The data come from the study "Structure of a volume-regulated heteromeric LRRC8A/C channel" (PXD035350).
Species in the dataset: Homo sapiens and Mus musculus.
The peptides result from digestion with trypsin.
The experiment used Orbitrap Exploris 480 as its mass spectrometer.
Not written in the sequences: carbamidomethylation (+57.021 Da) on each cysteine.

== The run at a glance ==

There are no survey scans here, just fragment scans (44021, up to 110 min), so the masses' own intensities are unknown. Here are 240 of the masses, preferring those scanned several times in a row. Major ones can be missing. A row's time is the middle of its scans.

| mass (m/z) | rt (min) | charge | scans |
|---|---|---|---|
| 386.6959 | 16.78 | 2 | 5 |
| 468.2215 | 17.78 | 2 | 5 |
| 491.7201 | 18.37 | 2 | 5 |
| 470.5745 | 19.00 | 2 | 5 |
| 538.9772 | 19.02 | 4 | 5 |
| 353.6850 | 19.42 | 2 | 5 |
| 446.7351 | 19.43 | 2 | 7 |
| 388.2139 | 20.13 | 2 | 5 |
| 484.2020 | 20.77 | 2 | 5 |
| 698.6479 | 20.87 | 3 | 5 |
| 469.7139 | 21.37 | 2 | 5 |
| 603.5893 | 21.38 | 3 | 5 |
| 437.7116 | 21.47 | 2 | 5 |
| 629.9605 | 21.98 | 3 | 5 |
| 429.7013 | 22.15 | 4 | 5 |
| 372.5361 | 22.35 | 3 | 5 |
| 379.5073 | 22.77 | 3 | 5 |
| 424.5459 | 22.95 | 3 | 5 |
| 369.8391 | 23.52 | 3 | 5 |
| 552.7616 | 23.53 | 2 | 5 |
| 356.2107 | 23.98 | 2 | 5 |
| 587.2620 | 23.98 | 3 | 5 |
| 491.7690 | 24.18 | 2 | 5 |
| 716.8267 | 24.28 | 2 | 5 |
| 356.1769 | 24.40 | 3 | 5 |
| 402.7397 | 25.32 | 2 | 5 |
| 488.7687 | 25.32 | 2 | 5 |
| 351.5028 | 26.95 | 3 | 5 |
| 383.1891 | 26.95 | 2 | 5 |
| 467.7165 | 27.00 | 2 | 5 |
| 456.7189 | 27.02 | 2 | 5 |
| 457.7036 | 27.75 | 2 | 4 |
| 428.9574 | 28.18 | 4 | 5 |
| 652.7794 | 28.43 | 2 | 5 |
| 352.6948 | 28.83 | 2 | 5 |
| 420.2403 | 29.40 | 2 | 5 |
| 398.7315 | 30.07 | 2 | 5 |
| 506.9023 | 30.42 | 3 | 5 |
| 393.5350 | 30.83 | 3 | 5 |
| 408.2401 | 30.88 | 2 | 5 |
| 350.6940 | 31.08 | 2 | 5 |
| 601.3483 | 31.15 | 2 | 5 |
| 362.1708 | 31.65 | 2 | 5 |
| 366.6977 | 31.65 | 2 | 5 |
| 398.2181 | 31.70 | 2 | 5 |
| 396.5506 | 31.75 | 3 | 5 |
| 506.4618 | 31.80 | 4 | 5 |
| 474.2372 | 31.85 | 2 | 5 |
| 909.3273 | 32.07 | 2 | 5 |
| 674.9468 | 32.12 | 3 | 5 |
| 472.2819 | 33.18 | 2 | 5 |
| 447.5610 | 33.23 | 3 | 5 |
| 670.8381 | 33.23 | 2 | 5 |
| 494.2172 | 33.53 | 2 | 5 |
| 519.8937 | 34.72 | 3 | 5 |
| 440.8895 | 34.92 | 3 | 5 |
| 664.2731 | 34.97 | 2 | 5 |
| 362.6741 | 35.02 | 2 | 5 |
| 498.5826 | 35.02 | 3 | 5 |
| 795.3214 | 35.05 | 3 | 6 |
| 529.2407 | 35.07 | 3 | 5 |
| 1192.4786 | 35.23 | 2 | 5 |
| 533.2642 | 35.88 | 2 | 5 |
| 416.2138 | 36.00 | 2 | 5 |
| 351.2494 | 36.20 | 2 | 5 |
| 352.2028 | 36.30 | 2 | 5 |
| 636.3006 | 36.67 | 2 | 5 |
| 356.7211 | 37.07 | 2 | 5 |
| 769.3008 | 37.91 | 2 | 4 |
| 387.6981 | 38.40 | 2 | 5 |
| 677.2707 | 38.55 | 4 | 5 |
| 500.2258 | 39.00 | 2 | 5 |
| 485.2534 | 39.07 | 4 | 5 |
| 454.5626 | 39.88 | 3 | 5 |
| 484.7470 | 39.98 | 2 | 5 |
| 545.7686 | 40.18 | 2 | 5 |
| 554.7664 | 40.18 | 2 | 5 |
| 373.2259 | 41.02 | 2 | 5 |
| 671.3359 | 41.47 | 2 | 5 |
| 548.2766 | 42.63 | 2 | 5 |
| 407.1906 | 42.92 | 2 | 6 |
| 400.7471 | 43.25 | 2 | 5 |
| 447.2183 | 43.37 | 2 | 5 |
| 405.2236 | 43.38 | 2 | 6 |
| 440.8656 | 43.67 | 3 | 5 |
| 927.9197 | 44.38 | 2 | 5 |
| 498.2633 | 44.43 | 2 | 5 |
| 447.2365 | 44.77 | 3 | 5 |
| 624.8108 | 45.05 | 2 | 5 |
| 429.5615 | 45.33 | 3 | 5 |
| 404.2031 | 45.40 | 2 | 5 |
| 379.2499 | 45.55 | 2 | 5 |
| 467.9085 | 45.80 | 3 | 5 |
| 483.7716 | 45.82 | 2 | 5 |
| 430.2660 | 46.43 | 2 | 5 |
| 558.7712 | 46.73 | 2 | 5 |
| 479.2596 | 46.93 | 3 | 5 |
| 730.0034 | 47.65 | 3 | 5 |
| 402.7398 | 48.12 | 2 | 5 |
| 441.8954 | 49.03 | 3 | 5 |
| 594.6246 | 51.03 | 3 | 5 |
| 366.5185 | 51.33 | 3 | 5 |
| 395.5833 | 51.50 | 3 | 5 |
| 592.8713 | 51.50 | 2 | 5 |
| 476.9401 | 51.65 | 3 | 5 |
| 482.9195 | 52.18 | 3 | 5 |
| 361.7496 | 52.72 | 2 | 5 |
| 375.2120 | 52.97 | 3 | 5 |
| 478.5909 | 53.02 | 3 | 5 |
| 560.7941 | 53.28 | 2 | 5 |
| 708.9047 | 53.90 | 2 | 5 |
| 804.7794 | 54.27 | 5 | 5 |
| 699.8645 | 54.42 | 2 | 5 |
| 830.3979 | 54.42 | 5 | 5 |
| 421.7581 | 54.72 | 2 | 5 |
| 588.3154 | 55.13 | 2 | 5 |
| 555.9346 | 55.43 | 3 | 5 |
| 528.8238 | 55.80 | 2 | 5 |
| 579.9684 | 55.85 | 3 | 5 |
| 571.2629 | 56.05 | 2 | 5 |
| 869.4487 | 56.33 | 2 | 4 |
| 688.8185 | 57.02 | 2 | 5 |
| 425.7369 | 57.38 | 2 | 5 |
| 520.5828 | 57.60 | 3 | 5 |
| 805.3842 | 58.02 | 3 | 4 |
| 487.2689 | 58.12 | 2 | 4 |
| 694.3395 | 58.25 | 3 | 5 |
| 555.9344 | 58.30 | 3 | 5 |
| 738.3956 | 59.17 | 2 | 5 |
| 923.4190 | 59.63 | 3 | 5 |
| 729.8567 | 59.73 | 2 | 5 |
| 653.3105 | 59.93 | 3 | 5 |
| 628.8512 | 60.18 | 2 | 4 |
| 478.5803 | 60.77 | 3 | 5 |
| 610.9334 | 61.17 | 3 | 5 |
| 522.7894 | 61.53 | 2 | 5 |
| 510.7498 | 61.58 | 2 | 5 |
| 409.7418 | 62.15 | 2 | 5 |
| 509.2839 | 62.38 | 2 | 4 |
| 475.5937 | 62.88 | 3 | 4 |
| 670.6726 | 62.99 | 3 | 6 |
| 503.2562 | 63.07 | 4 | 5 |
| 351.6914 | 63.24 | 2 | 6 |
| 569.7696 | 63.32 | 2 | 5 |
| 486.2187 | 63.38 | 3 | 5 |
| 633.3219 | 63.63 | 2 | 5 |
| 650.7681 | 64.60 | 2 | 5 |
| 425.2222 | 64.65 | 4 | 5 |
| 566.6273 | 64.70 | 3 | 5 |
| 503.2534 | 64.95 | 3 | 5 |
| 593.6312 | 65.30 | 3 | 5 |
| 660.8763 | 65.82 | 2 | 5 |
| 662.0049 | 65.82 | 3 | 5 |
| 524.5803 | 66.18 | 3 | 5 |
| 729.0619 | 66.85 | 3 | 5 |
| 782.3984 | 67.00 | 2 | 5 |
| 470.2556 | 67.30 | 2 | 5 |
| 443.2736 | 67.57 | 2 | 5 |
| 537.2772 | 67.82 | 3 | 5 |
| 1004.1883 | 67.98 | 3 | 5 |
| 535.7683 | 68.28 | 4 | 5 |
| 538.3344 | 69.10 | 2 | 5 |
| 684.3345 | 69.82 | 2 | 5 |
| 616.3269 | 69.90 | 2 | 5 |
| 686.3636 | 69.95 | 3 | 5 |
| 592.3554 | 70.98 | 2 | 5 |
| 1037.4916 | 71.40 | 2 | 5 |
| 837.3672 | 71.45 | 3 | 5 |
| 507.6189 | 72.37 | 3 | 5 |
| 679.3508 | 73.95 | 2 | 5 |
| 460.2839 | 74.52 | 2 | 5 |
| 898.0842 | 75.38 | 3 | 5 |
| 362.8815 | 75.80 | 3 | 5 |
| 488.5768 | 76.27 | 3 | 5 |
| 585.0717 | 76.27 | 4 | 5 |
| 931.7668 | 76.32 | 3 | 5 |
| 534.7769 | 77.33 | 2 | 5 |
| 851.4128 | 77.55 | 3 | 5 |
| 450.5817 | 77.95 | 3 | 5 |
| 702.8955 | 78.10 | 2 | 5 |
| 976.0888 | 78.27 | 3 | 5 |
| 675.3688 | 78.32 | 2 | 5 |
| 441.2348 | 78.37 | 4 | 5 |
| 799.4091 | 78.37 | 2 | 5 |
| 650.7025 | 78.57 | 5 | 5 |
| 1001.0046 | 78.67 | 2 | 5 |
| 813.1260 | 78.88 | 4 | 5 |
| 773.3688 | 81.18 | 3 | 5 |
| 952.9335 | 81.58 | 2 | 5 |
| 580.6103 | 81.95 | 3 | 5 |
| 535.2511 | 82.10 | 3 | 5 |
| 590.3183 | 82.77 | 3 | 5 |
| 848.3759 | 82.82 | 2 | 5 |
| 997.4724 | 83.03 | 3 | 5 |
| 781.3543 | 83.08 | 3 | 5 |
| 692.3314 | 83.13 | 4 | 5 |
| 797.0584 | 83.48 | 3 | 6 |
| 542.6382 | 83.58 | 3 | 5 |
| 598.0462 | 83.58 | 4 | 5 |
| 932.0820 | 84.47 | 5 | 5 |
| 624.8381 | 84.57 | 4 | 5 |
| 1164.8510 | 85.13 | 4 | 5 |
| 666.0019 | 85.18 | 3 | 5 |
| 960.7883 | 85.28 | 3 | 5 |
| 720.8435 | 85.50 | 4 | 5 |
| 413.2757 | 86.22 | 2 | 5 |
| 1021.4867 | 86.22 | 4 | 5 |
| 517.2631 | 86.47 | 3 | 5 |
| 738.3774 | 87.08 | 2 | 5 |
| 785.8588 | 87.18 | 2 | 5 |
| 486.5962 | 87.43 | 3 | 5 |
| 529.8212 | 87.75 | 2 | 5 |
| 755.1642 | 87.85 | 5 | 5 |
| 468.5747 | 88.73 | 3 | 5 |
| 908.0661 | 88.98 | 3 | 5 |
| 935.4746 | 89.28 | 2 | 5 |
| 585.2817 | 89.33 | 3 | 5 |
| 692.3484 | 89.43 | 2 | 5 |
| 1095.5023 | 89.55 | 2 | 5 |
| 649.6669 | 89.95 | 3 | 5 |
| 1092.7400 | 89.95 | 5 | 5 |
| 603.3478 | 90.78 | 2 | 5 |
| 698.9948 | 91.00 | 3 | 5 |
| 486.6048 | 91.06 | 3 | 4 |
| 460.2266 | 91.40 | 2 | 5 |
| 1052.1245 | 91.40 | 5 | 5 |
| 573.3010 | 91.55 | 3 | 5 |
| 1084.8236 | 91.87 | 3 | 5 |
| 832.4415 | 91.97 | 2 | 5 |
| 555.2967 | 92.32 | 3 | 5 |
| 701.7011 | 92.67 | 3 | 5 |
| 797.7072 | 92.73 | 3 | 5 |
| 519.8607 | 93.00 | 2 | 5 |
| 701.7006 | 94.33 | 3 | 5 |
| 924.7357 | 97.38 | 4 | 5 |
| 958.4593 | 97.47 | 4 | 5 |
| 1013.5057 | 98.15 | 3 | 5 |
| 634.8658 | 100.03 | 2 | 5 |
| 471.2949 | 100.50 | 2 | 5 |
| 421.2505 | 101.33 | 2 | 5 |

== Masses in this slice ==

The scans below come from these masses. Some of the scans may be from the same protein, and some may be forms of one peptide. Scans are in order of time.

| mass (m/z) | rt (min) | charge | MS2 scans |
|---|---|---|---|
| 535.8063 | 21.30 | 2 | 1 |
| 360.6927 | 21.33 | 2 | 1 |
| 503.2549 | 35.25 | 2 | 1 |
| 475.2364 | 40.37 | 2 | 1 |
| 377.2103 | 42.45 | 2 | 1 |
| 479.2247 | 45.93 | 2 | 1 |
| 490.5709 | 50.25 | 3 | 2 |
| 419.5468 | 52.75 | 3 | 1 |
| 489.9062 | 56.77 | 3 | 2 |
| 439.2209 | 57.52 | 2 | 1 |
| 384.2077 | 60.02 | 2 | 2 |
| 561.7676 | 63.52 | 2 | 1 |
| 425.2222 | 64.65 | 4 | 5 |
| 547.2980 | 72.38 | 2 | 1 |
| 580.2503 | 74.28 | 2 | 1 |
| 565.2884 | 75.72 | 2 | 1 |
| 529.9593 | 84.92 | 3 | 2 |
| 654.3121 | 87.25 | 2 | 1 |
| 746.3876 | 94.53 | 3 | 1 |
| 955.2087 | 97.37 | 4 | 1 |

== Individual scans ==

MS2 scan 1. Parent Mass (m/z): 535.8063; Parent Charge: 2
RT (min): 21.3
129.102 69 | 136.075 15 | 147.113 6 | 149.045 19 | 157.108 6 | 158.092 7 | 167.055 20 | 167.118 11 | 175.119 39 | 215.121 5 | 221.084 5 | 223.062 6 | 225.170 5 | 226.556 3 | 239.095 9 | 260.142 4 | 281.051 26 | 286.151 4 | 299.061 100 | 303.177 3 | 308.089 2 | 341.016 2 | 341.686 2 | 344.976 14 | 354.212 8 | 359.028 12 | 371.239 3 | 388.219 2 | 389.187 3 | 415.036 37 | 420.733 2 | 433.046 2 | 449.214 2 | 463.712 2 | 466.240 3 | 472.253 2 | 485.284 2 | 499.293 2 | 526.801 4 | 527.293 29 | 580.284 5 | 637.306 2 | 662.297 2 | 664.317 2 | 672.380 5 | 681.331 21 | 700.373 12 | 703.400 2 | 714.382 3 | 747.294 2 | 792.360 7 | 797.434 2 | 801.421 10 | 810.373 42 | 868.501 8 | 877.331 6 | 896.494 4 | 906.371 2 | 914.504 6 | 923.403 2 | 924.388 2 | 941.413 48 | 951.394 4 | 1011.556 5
Ion assignments:
175.119 y1+
527.293 p-NH3++
700.373 b6+
801.421 y7+
354.212 y3-NH3+
868.501 a8+
158.092 y1-NH3+
157.108 y1-H2O+
914.504 y8+
672.380 a6+
896.494 b8+
526.801 p-H2O++
371.239 y3+
714.382 y6+
341.686 b6-H2O++
485.284 b4+
797.434 b7+
499.293 y4+
Possible identities:
* RISQSQPVR (prob. 99%)
Source protein: E3 ubiquitin-protein ligase UBR5 (UBR5, O95071)
Probable co-eluting peptide: KMETNYQR (2+), giving b2+ 260.142, y2+ 303.177, b3+ 389.187, y3+ 466.240, y4+ 580.284, y5+ 681.331, y6+ 810.373, y7+ 941.413

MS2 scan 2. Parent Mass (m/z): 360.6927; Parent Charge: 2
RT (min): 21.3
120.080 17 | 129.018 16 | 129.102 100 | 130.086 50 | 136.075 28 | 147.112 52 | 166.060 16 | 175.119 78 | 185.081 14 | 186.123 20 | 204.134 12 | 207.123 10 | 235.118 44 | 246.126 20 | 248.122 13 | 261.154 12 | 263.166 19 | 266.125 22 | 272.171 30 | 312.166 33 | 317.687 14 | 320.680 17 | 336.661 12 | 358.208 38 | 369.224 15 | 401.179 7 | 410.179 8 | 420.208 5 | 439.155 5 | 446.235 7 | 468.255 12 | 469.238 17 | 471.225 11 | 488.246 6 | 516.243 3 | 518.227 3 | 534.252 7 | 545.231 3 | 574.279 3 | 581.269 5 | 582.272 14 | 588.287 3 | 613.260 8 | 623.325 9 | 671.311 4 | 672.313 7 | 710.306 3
Ion assignments:
129.102 y1-H2O+
147.112 y1+
130.086 y1-NH3+
235.118 b2+
358.208 y4+
312.166 y6++
186.123 y2-H2O+
469.238 y5-NH3+
261.154 y3+
204.134 y2+
207.123 a2+
623.325 y6+
Possible identities:
* PHQPGGK (prob. 99%)
Source protein: Protein FMC1 homolog (FMC1, Q96HJ9)

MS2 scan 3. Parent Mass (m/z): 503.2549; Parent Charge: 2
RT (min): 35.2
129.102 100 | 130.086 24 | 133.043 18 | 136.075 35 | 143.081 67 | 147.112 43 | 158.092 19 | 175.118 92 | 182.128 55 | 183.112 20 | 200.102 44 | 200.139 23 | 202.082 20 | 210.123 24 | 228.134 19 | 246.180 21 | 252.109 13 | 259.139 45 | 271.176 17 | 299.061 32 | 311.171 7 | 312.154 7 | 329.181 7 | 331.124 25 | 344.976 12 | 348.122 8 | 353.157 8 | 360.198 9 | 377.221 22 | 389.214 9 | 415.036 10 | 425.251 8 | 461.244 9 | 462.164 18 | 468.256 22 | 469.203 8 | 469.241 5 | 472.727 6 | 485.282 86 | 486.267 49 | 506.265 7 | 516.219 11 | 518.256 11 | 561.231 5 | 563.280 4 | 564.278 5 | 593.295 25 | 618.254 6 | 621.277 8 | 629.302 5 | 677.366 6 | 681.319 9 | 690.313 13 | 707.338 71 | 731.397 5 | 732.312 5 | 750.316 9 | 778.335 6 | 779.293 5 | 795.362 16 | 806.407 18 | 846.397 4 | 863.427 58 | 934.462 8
Ion assignments:
129.102 y1-H2O+
707.338 y6+
143.081 b2+
863.427 y8+
200.102 b3+
147.112 y1+
331.124 int. NSE
593.295 y5+
130.086 y1-NH3+
377.221 y3+
246.180 y2+
228.134 int. AGV
806.407 y7+
462.164 int. NSEM
690.313 y6-NH3+
360.198 y3-NH3+
348.122 int. SEM
934.462 y9+
506.265 y4+
846.397 y8-NH3+
Possible identities:
* AAGVNSEMVK (prob. 99%)
Source protein: WD repeat-containing protein 82 (WDR82, Q6UXN9)

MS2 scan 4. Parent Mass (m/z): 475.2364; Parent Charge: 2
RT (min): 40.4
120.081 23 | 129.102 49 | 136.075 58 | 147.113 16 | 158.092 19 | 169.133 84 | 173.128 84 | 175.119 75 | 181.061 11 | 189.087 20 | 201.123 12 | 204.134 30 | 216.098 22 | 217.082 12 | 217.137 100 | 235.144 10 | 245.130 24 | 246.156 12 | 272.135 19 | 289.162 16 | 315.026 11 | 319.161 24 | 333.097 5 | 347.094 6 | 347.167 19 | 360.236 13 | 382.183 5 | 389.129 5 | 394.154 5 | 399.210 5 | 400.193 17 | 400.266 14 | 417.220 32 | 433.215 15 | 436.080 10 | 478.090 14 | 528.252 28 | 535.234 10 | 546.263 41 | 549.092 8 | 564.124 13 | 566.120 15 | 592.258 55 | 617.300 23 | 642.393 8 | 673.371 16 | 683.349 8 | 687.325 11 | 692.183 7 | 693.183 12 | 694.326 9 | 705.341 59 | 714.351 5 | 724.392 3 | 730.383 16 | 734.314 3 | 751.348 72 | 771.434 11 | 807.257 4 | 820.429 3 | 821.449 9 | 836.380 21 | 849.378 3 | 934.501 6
Ion assignments:
217.137 a2+
705.341 y7+
592.258 y6+
129.102 y1-H2O+
204.134 y2+
245.130 b2+
319.161 y3+
836.380 y8+
147.113 y1+
687.325 y7-H2O+
535.234 y5+
389.129 int. GSED
Possible identities:
* IMIGSEDGK (prob. 99%)
Source protein: WD repeat-containing protein 82 (WDR82, Q6UXN9)

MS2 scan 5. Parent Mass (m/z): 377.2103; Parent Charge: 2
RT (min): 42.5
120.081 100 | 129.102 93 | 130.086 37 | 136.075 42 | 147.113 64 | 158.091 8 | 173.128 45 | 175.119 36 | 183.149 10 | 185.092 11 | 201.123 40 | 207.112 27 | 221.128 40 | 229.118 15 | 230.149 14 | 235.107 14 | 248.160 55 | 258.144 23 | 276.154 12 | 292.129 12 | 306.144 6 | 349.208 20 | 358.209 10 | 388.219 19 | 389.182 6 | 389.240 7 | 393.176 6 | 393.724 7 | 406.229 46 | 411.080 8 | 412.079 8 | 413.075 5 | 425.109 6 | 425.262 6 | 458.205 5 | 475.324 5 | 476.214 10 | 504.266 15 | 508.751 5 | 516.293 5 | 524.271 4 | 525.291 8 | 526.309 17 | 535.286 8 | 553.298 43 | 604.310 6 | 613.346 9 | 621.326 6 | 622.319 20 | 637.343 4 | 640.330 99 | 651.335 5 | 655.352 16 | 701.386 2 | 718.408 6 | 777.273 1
Ion assignments:
120.081 immonium F
640.330 y6+
129.102 y1-H2O+
147.113 y1+
248.160 y2+
406.229 y4+
173.128 a2+
553.298 y5+
201.123 b2+
130.086 y1-NH3+
207.112 int. SF-CO
622.319 y6-H2O+
349.208 y3+
388.219 y4-H2O+
230.149 y2-H2O+
235.107 int. SF
292.129 int. SFG
535.286 y5-H2O+
393.176 int. SFGT
306.144 int. FGT
Possible identities:
* ISFGTTK (prob. 99%)
Source protein: T-complex protein 1 subunit epsilon (CCT5, P48643)

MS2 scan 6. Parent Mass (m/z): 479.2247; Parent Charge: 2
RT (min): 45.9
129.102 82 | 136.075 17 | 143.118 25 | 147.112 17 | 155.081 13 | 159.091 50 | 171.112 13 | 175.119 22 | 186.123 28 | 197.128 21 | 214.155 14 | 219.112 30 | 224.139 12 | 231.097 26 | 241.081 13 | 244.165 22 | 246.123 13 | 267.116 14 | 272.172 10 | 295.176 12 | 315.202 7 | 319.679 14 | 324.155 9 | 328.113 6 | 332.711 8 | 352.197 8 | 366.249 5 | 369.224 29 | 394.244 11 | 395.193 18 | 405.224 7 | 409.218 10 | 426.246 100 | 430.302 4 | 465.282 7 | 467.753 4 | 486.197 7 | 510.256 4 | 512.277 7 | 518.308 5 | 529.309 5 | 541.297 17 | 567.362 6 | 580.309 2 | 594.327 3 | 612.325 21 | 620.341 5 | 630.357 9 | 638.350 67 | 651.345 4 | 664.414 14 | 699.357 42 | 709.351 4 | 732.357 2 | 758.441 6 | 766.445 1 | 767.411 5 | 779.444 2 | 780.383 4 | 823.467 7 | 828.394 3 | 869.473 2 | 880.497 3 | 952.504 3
Ion assignments:
426.246 y4+
159.091 immonium W
699.357 y6+
369.224 y3+
231.097 a2+
175.119 y1+
612.325 y5+
241.081 b2-H2O+
272.172 y2+
409.218 y4-NH3+
352.197 y3-NH3+
328.113 b3-H2O+
828.394 y7+
Possible identities:
* EESWGPPR (prob. 99%)
Source protein: Eukaryotic translation initiation factor 3 subunit A (EIF3A, Q14152)
Probable co-eluting peptide: QLAVAEGKPPEAPK (3+), giving y1+ 147.112, y2+ 244.165, y3+ 315.202, y5+ 541.297, y6+ 638.350, y7+ 766.445, y8+ 823.467, y9+ 952.504

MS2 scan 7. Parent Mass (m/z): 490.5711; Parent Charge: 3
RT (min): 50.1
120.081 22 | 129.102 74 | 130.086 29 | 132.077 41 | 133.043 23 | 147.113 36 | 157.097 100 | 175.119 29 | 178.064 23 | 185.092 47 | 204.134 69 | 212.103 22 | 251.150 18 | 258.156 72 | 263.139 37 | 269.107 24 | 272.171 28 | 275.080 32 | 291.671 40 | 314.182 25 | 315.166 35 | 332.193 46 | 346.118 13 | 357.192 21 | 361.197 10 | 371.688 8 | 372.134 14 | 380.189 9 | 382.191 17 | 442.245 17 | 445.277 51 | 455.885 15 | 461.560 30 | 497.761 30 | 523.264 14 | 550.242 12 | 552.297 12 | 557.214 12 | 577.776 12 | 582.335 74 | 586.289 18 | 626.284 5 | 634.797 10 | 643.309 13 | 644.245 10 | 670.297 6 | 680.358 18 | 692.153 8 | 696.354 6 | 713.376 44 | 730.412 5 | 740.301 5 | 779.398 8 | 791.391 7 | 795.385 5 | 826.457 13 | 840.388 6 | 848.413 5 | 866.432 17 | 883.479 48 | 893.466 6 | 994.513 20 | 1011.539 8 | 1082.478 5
Ion assignments:
157.097 a2+
129.102 y1-H2O+
582.335 y5+
204.134 y2+
445.277 y4+
883.479 y8+
185.092 b2+
332.193 y3+
713.376 y6+
291.671 y5++
147.113 y1+
315.166 y3-NH3+
275.080 int. NC
497.761 y9-NH3++
461.560 y12+++
130.086 y1-NH3+
314.182 y3-H2O+
269.107 int. MH
133.043 immonium C(cam)
212.103 int. PN
357.192 y6++
994.513 y9-NH3+
586.289 y10++
251.150 int. HL
442.245 y8++
382.191 int. LMH
372.134 int. PNC
643.309 y11++
346.118 int. CQG
826.457 y7+
557.214 int. PNCQG
577.776 y10-NH3++
634.797 y11-NH3++
644.245 b6+
1011.539 y9+
670.297 int. PNCQGL
696.354 y6-NH3+
740.301 b7-NH3+
Possible identities:
* SPNCQGLMHLQGK (prob. 99%)
Source protein: WD repeat-containing protein 82 (WDR82, Q6UXN9)

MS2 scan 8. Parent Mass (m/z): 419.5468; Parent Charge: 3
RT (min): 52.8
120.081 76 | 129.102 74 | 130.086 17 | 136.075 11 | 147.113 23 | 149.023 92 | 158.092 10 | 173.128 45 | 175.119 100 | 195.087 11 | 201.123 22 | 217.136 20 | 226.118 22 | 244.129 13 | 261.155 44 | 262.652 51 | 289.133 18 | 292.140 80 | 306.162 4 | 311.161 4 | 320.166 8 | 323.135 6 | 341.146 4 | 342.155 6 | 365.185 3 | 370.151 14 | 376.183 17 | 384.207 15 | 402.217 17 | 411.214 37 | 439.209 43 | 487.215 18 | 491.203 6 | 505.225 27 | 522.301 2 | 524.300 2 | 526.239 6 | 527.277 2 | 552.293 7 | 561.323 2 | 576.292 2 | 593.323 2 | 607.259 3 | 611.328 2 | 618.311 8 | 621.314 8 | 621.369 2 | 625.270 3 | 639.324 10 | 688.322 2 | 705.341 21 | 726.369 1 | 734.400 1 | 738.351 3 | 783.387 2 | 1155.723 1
Ion assignments:
292.140 b3+
120.081 immonium F
129.102 y1-H2O+
173.128 int. IS-CO
261.155 y2+
439.209 b4+
411.214 a4+
505.225 y4+
147.113 y1+
201.123 int. IS
705.341 y6+
487.215 y4-H2O+
376.183 y3+
130.086 y1-NH3+
244.129 y2-NH3+
195.087 int. GH
639.324 b6+
618.311 y5+
320.166 b6++
621.314 b6-H2O+
552.293 b5+
342.155 int. GHF
311.161 b6-H2O++
524.300 a5+
611.328 a6+
734.400 b7-H2O+
Possible identities:
* PGHFISIEDNK (prob. 99%)
Source protein: Mitochondrial tRNA-specific 2-thiouridylase 1 (TRMU, O75648)

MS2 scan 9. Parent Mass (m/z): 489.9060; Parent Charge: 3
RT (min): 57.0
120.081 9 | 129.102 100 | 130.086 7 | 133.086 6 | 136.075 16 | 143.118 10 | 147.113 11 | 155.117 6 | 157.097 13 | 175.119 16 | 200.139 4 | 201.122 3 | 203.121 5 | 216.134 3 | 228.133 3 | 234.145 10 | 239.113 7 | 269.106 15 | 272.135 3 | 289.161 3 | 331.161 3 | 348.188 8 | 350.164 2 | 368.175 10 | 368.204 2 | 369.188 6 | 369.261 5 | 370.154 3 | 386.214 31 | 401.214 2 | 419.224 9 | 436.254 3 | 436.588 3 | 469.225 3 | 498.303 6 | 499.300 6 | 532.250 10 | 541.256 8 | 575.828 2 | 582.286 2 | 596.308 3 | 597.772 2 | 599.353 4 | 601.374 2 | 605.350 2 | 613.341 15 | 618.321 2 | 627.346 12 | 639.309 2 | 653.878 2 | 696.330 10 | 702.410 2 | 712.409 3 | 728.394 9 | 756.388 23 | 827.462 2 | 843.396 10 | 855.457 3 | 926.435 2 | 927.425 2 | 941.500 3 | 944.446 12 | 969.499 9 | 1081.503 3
Ion assignments:
129.102 a2+
136.075 immonium Y
269.106 int. MH
157.097 b2+
944.446 y9+
147.113 y1+
368.175 int. VMH
234.145 y2+
696.330 y7+
532.250 y10-H2O++
843.396 y8+
419.224 y4+
120.081 immonium F
541.256 y10++
348.188 y3+
239.113 int. HT
130.086 y1-NH3+
331.161 y3-NH3+
370.154 int. MHT
216.134 y2-H2O+
469.225 int. VMHT
1081.503 y10+
401.214 y4-H2O+
639.309 y6+
926.435 y9-H2O+
927.425 y9-NH3+
597.772 y11-H2O++
582.286 y5+
Possible identities:
* GVVMHTFGGYANSK (prob. 99%)
Source protein: WD repeat-containing protein 82 (WDR82, Q6UXN9)

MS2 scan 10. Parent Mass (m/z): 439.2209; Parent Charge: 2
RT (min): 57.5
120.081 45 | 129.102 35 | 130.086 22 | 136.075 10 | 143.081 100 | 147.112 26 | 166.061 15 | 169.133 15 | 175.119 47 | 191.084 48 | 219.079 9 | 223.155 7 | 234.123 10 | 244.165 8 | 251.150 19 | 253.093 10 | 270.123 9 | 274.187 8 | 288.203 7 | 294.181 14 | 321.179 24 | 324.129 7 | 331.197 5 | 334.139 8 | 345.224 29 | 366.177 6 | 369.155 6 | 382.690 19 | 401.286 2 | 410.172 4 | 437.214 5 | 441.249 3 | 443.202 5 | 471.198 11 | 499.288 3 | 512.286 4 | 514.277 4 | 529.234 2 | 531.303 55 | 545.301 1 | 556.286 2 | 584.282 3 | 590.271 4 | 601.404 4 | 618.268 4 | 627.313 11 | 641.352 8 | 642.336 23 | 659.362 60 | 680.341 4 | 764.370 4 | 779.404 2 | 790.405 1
Ion assignments:
659.362 y5+
531.303 y4+
191.084 a2+
175.119 y1+
345.224 y3+
642.336 y5-NH3+
219.079 b2+
274.187 y2+
514.277 y4-NH3+
790.405 y6+
Possible identities:
* SMQWAVR (prob. 99%)
Source protein: E3 ubiquitin-protein ligase UBR5 (UBR5, O95071)
Probable co-eluting peptide: LHDAFFK (2+), giving y1+ 147.112, b2+ 251.150, y2+ 294.181, b3+ 366.177, b4+ 437.214, y3+ 441.249, y4+ 512.286, b5+ 584.282, y5+ 627.313, y6+ 764.370

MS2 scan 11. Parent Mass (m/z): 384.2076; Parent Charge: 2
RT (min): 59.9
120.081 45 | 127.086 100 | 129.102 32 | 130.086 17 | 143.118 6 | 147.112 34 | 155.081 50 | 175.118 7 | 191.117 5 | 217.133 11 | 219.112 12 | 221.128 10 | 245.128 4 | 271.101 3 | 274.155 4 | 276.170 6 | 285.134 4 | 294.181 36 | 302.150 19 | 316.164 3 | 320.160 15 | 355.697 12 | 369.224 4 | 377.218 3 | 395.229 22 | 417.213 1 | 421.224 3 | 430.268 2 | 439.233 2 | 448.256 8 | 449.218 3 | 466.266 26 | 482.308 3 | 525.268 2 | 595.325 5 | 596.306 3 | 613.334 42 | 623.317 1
Ion assignments:
127.086 a2+
155.081 b2+
120.081 immonium F
613.334 y5+
294.181 y2+
147.112 y1+
129.102 y1-H2O+
466.266 y4+
395.229 y3+
302.150 b3+
130.086 y1-NH3+
320.160 int. FAT
219.112 int. FA
355.697 y6++
217.133 int. PF-CO
448.256 y4-H2O+
276.170 y2-H2O+
191.117 int. FA-CO
595.325 y5-H2O+
245.128 int. PF
274.155 a3+
377.218 y3-H2O+
316.164 int. PFA
596.306 y5-NH3+
417.213 int. PFAT
Possible identities:
* GPFATFK (prob. 99%)
Source protein: WD repeat-containing protein 82 (WDR82, Q6UXN9)

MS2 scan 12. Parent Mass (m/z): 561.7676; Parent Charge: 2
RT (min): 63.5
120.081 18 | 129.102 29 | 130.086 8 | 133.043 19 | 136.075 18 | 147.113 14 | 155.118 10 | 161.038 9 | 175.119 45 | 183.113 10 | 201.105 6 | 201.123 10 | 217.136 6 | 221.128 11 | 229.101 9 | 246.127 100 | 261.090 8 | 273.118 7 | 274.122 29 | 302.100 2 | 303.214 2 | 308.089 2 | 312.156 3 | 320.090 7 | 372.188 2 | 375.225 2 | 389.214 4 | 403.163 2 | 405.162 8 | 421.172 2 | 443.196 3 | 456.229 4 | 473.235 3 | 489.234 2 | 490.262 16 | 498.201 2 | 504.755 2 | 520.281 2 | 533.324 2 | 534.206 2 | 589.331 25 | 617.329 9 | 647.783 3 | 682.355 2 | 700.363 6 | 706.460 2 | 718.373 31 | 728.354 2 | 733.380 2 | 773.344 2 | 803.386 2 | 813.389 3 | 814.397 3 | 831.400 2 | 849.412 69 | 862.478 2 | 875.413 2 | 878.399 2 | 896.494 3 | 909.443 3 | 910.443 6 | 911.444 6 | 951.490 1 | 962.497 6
Ion assignments:
246.127 a2+
849.412 y7+
175.119 y1+
718.373 y6+
274.122 b2+
589.331 y5+
133.043 a1+
490.262 y4+
201.123 int. VT
183.113 int. VT-H2O
405.162 b3+
261.090 int. ME
273.118 y2-NH3+
962.497 y8+
700.363 y6-H2O+
389.214 y3+
473.235 y4-NH3+
831.400 y7-H2O+
534.206 b4+
372.188 y3-NH3+
Possible identities:
* CLMEVTVDR (prob. 99%)
Source protein: E3 ubiquitin-protein ligase UBR5 (UBR5, O95071)

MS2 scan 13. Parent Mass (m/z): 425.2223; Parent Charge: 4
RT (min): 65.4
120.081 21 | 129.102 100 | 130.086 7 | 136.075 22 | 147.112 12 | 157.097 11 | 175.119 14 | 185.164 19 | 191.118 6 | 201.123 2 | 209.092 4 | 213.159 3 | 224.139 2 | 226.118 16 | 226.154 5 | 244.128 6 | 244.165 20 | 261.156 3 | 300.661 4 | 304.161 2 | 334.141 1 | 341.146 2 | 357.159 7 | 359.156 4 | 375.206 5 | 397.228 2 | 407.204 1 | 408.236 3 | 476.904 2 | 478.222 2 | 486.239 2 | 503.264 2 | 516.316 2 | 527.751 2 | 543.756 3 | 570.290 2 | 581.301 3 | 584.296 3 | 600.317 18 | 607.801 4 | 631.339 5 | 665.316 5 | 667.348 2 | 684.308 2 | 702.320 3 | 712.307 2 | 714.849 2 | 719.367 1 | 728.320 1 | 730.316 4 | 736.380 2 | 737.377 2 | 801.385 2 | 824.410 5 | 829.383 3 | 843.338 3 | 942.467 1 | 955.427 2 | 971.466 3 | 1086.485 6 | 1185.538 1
Ion assignments:
129.102 a2+
120.081 immonium F
244.165 y2+
185.164 int. VI-CO
600.317 y5+
226.118 int. PQ
147.112 y1+
157.097 b2+
357.159 int. PQM
130.086 y1-NH3+
244.128 int. DK
665.316 y11++
375.206 y3+
226.154 y2-H2O+
824.410 y7+
300.661 y5++
607.801 y10++
359.156 int. DKD
213.159 int. VI
971.466 y8+
543.756 y9++
476.904 y12+++
737.377 y6+
714.849 y12++
486.239 y8++
503.264 y4+
Possible identities:
* GVIVDKDFSHPQMPK (prob. 99%)
Source protein: T-complex protein 1 subunit epsilon (CCT5, P48643)

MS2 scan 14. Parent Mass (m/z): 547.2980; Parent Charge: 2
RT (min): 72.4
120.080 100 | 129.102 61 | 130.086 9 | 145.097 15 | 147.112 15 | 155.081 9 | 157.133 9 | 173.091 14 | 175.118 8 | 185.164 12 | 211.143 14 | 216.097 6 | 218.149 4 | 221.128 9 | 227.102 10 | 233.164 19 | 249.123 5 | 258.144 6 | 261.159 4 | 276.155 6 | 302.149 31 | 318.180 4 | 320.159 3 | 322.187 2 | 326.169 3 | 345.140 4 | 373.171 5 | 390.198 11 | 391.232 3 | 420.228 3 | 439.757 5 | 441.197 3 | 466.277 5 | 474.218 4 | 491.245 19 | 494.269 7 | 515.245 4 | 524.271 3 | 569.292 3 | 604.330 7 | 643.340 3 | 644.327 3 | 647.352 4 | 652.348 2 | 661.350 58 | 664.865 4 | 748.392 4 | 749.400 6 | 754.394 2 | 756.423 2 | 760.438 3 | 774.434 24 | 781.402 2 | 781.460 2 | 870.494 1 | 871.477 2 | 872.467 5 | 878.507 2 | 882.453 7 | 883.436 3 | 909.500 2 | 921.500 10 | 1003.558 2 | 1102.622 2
Ion assignments:
120.080 immonium F
129.102 y1-H2O+
661.350 y6+
302.149 b3-H2O+
774.434 y7+
491.245 y4+
233.164 int. FL-CO
147.112 y1+
145.097 a2+
173.091 b2+
390.198 y3+
921.500 y8+
221.128 int. TF-CO
130.086 y1-NH3+
155.081 b2-H2O+
604.330 y5+
258.144 y2-H2O+
216.097 int. TN
276.155 y2+
373.171 y3-NH3+
249.123 int. TF
345.140 int. TNE
261.159 int. FL
474.218 y4-NH3+
318.180 int. FLG
643.340 y6-H2O+
320.159 b3+
644.327 y6-NH3+
756.423 y7-H2O+
Possible identities:
* ATFLGLTNEK (prob. 99%)
Source protein: E3 ubiquitin-protein ligase UBR5 (UBR5, O95071)
Probable co-eluting peptide: ALKPEVDKLNIMAAK (3+), giving y2+ 218.149, y4+ 420.228, y6+ 647.352, y7+ 760.438, y9+ 1003.558, y10+ 1102.622

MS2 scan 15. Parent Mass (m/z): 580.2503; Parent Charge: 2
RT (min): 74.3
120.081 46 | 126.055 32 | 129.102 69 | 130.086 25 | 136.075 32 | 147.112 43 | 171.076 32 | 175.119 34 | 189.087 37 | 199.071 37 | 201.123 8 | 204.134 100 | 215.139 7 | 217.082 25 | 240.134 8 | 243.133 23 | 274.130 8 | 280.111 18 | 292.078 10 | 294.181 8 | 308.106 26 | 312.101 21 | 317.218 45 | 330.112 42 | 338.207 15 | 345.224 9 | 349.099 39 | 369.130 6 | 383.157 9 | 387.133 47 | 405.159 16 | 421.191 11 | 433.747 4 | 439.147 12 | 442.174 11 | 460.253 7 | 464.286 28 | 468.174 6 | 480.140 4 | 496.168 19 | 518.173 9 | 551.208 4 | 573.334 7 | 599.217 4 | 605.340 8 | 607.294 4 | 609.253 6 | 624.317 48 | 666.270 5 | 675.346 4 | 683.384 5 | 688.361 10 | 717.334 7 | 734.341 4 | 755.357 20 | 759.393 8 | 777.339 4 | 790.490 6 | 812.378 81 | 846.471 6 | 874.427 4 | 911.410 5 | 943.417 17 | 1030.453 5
Ion assignments:
204.134 y2+
812.378 y7+
129.102 y1-H2O+
624.317 y5+
387.133 b4-H2O+
120.081 immonium F
317.218 y3+
147.112 y1+
330.112 b3-H2O+
349.099 int. GMC
199.071 b2-H2O+
189.087 a2+
464.286 y4+
308.106 int. CF
130.086 y1-NH3+
217.082 b2+
755.357 y6+
496.168 int. GMCF
280.111 int. CF-CO
943.417 y8+
439.147 int. MCF
421.191 int. CFI
292.078 int. MC
518.173 b5-H2O+
1030.453 y9+
480.140 int. MGMC
607.294 y5-NH3+
Possible identities:
* ESMGMCFIGK (prob. 99%)
Source protein: Mitochondrial tRNA-specific 2-thiouridylase 1 (TRMU, O75648)

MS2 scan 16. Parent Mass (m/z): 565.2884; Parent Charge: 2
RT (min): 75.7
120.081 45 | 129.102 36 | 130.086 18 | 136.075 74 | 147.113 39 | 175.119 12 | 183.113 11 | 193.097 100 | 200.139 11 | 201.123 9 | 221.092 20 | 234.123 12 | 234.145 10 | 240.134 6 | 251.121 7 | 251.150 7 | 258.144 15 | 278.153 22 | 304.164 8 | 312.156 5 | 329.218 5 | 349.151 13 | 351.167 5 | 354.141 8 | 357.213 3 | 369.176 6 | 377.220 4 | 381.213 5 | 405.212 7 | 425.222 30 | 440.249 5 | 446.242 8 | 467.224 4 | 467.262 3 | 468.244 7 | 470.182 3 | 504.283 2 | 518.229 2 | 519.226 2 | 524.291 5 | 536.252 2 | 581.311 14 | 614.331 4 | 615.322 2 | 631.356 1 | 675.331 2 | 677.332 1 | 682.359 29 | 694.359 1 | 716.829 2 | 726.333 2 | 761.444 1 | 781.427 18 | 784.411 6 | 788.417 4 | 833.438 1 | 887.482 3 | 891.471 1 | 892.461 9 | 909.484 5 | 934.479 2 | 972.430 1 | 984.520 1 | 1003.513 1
Ion assignments:
193.097 a2+
136.075 immonium Y
120.081 immonium F
147.113 y1+
129.102 y1-H2O+
425.222 y3+
682.359 y6+
278.153 y2+
221.092 b2+
781.427 y7+
130.086 y1-NH3+
258.144 int. VTG
581.311 y5+
349.151 b3+
183.113 int. VT-H2O
201.123 int. VT
892.461 y8-NH3+
446.242 y8-H2O++
304.164 int. GVF
405.212 int. TGVF
240.134 int. VTG-H2O
909.484 y8+
524.291 y4+
357.213 int. VTGV
891.471 y8-H2O+
Possible identities:
* GYQVTGVFMK (prob. 99%)
Source protein: Mitochondrial tRNA-specific 2-thiouridylase 1 (TRMU, O75648)

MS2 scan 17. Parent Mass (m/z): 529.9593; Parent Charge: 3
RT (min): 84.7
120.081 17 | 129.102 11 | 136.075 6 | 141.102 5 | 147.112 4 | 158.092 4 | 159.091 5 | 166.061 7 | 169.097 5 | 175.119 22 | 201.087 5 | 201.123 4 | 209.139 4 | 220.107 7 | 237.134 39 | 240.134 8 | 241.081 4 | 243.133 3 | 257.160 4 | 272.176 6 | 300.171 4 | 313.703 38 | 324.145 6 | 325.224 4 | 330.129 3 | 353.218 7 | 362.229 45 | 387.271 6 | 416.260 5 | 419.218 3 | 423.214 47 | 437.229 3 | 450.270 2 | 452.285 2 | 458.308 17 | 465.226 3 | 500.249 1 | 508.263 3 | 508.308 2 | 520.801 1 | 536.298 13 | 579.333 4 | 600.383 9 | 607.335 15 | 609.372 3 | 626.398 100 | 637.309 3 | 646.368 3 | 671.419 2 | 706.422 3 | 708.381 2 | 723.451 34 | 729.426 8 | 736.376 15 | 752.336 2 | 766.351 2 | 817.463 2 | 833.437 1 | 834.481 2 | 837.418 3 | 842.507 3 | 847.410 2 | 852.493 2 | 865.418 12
Ion assignments:
626.398 y6+
423.214 b3+
362.229 y7++
237.134 b2+
313.703 y6++
723.451 y7+
175.119 y1+
458.308 y4+
736.376 b6+
607.335 b5+
536.298 b4+
865.418 b7+
240.134 int. PAA
353.218 int. PAAL
272.176 int. WI-CO
387.271 y3+
324.145 int. HW
159.091 immonium W
201.087 int. AE
141.102 int. PA-CO
169.097 int. PA
300.171 int. WI
158.092 y1-NH3+
209.139 a2+
257.160 y2-NH3+
330.129 int. AEE
437.229 int. HWI
609.372 y6-NH3+
706.422 y7-NH3+
508.263 int. HWIA
708.381 a6+
834.481 y8-H2O+
450.270 int. PPAAL
452.285 int. PAALV
847.410 b7-H2O+
852.493 y8+
500.249 int. WIAE
Possible identities:
* VHWIAEEPPAALVR (prob. 99%)
Source protein: Mitochondrial tRNA-specific 2-thiouridylase 1 (TRMU, O75648)
Probable co-eluting peptide: ESLEALLQR (2+), giving y3+ 416.260, y5+ 600.383, y6+ 729.426, y7+ 842.507

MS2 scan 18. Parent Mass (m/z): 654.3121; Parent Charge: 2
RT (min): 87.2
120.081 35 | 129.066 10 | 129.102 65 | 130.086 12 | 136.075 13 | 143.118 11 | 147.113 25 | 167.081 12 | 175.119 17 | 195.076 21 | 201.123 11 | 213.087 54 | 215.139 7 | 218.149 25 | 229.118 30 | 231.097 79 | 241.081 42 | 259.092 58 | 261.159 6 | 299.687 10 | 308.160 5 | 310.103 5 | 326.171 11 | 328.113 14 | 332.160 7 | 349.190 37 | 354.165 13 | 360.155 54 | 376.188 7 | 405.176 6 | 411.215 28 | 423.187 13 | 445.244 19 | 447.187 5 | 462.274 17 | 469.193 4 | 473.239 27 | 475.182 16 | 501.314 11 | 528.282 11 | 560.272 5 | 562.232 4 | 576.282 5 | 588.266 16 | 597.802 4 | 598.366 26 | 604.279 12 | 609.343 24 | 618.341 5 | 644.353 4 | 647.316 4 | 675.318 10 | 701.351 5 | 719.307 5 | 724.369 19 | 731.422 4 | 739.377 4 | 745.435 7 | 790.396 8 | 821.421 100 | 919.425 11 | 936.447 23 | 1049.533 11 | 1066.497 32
Ion assignments:
821.421 y7+
231.097 a2+
129.102 y1-H2O+
259.092 b2+
360.155 int. PDF
213.087 int. DP
241.081 b2-H2O+
349.190 y3+
120.081 immonium F
229.118 int. LD
411.215 y7++
473.239 int. PDFI
218.149 y2+
147.113 y1+
609.343 y5+
936.447 y8+
724.369 y6+
445.244 y4-NH3+
462.274 y4+
475.182 int. DPDF
328.113 int. DPD
354.165 b3-H2O+
130.086 y1-NH3+
604.279 int. PDFIM
1049.533 y9+
919.425 y8-NH3+
201.123 y2-NH3+
326.171 int. LDP
675.318 int. PDFIMA
332.160 y3-NH3+
376.188 int. DFI
261.159 int. FI
469.193 b4-H2O+
Possible identities:
* EELDPDFIMAK (prob. 99%)
Source protein: Eukaryotic translation initiation factor 3 subunit A (EIF3A, Q14152)

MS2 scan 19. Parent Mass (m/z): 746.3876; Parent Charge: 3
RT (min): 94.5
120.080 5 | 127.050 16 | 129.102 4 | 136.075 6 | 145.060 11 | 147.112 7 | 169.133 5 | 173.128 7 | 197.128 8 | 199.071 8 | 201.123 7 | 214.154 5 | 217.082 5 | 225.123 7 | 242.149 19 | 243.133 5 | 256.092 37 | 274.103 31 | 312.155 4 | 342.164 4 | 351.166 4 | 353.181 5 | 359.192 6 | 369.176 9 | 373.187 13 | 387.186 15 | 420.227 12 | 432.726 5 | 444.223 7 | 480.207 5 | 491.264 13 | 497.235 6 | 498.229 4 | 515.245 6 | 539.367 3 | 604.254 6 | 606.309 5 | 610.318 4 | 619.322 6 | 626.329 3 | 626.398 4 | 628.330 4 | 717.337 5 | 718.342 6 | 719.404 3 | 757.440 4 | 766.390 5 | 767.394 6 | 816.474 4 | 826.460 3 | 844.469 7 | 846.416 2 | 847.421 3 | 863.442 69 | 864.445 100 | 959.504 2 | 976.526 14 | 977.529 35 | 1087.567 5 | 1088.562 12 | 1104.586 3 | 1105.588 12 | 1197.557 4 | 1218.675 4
Ion assignments:
147.112 y1+
844.469 b8+
606.309 y6+
120.080 b2-NH3++
129.102 y1-H2O+
1197.557 y11+
626.398 b6+
757.440 b7+
816.474 a8+
539.367 b5+
826.460 b8-H2O+
Possible identities:
* RVVALSMSPVDDTFISGSLDK (prob. 90%)
Source protein: WD repeat-containing protein 82 (WDR82, Q6UXN9)

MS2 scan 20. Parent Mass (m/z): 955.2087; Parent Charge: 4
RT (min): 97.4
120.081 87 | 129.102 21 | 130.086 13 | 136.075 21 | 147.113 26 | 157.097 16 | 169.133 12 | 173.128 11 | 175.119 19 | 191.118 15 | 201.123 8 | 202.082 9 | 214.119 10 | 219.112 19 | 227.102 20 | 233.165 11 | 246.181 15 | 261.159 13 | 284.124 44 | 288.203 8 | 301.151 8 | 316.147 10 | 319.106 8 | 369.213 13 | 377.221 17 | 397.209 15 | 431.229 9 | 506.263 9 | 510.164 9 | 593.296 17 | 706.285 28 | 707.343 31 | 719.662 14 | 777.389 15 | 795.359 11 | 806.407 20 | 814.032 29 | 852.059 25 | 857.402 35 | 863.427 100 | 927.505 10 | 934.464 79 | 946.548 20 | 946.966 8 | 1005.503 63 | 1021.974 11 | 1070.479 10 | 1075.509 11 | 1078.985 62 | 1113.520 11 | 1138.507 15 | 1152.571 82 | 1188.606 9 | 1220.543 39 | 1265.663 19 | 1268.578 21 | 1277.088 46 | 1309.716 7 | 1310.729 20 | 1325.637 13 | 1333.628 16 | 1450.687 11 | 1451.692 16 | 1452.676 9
Against scan 3, the neutral mass is about 2812.31 Da heavier. Recurring here: scan 3's y2+, y3+, y4+, y5+, y6+, y7+, y8+ and y9+.
Ion assignments:
863.427 y8+
120.081 immonium F
1152.571 y11+
934.464 y9+
1005.503 y10+
1078.985 b19++
1277.088 b23++
284.124 int. PEG
1220.543 b22++
707.343 y6+
814.032 b22+++
706.285 int. PVCSFD
147.113 y1+
1268.578 b23-NH3++
129.102 y1-H2O+
806.407 y7+
227.102 int. PE
1265.663 y12+
219.112 int. FA
593.296 y5+
377.221 y3+
157.097 a2+
1451.692 b13+
1333.628 b24++
1138.507 b10+
397.209 int. PEGL
246.181 y2+
191.118 int. FA-CO
719.662 b19+++
130.086 y1-NH3+
261.159 int. IF
233.165 int. IF-CO
1070.479 b19-NH3++
214.119 int. VN
510.164 int. CSFD
506.263 y4+
202.082 int. NS
301.151 int. VNS
Possible identities:
* SPNCQGLMHLQGKPVCSFDPEGLIFAAGVNSEMVK (prob. 90%)
Source protein: WD repeat-containing protein 82 (WDR82, Q6UXN9)

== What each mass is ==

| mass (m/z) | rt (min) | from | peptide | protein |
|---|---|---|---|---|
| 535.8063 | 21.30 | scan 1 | RISQSQPVR | UBR5 |
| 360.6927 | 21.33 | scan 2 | PHQPGGK | FMC1 |
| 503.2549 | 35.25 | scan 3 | AAGVNSEMVK | WDR82 |
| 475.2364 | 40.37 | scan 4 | IMIGSEDGK | WDR82 |
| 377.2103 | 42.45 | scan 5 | ISFGTTK | CCT5 |
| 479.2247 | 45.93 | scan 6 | EESWGPPR | EIF3A |
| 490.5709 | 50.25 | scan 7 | SPNCQGLMHLQGK | WDR82 |
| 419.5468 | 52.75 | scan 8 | PGHFISIEDNK | TRMU |
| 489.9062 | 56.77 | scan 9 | GVVMHTFGGYANSK | WDR82 |
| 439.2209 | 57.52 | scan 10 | SMQWAVR | UBR5 |
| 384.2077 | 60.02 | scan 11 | GPFATFK | WDR82 |
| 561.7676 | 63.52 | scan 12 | CLMEVTVDR | UBR5 |
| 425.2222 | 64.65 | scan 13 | GVIVDKDFSHPQMPK | CCT5 |
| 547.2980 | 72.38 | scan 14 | ATFLGLTNEK | UBR5 |
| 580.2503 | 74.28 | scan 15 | ESMGMCFIGK | TRMU |
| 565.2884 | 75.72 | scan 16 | GYQVTGVFMK | TRMU |
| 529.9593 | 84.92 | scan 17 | VHWIAEEPPAALVR | TRMU |
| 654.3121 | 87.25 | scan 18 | EELDPDFIMAK | EIF3A |
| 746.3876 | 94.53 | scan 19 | RVVALSMSPVDDTFISGSLDK | WDR82 |
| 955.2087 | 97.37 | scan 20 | SPNCQGLMHLQGKPVCSFDPEGLIFAAGVNSEMVK | WDR82 |

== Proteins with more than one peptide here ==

- Scans 1, 10, 12 and 14: 4 peptides of E3 ubiquitin-protein ligase UBR5 (UBR5, O95071). These scans cover residues 414-423, 1547-1555, 1713-1719 and 2084-2092 of its 2799 residues.
- Scans 3, 4, 7, 9, 11, 19 and 20: 7 peptides of WD repeat-containing protein 82 (WDR82, Q6UXN9). These scans cover residues 109-129, 138-172, 182-188, 226-239 and 254-262 of its 313 residues.
- Scans 5 and 13: 2 peptides of T-complex protein 1 subunit epsilon (CCT5, P48643). These scans cover residues 227-241 and 362-368 of its 541 residues.
- Scans 6 and 18: 2 peptides of Eukaryotic translation initiation factor 3 subunit A (EIF3A, Q14152). These scans cover residues 662-672 and 1186-1193 of its 1382 residues.
- Scans 8, 15, 16 and 17: 4 peptides of Mitochondrial tRNA-specific 2-thiouridylase 1 (TRMU, O75648). These scans cover residues 28-37, 217-226, 241-251 and 310-323 of its 421 residues.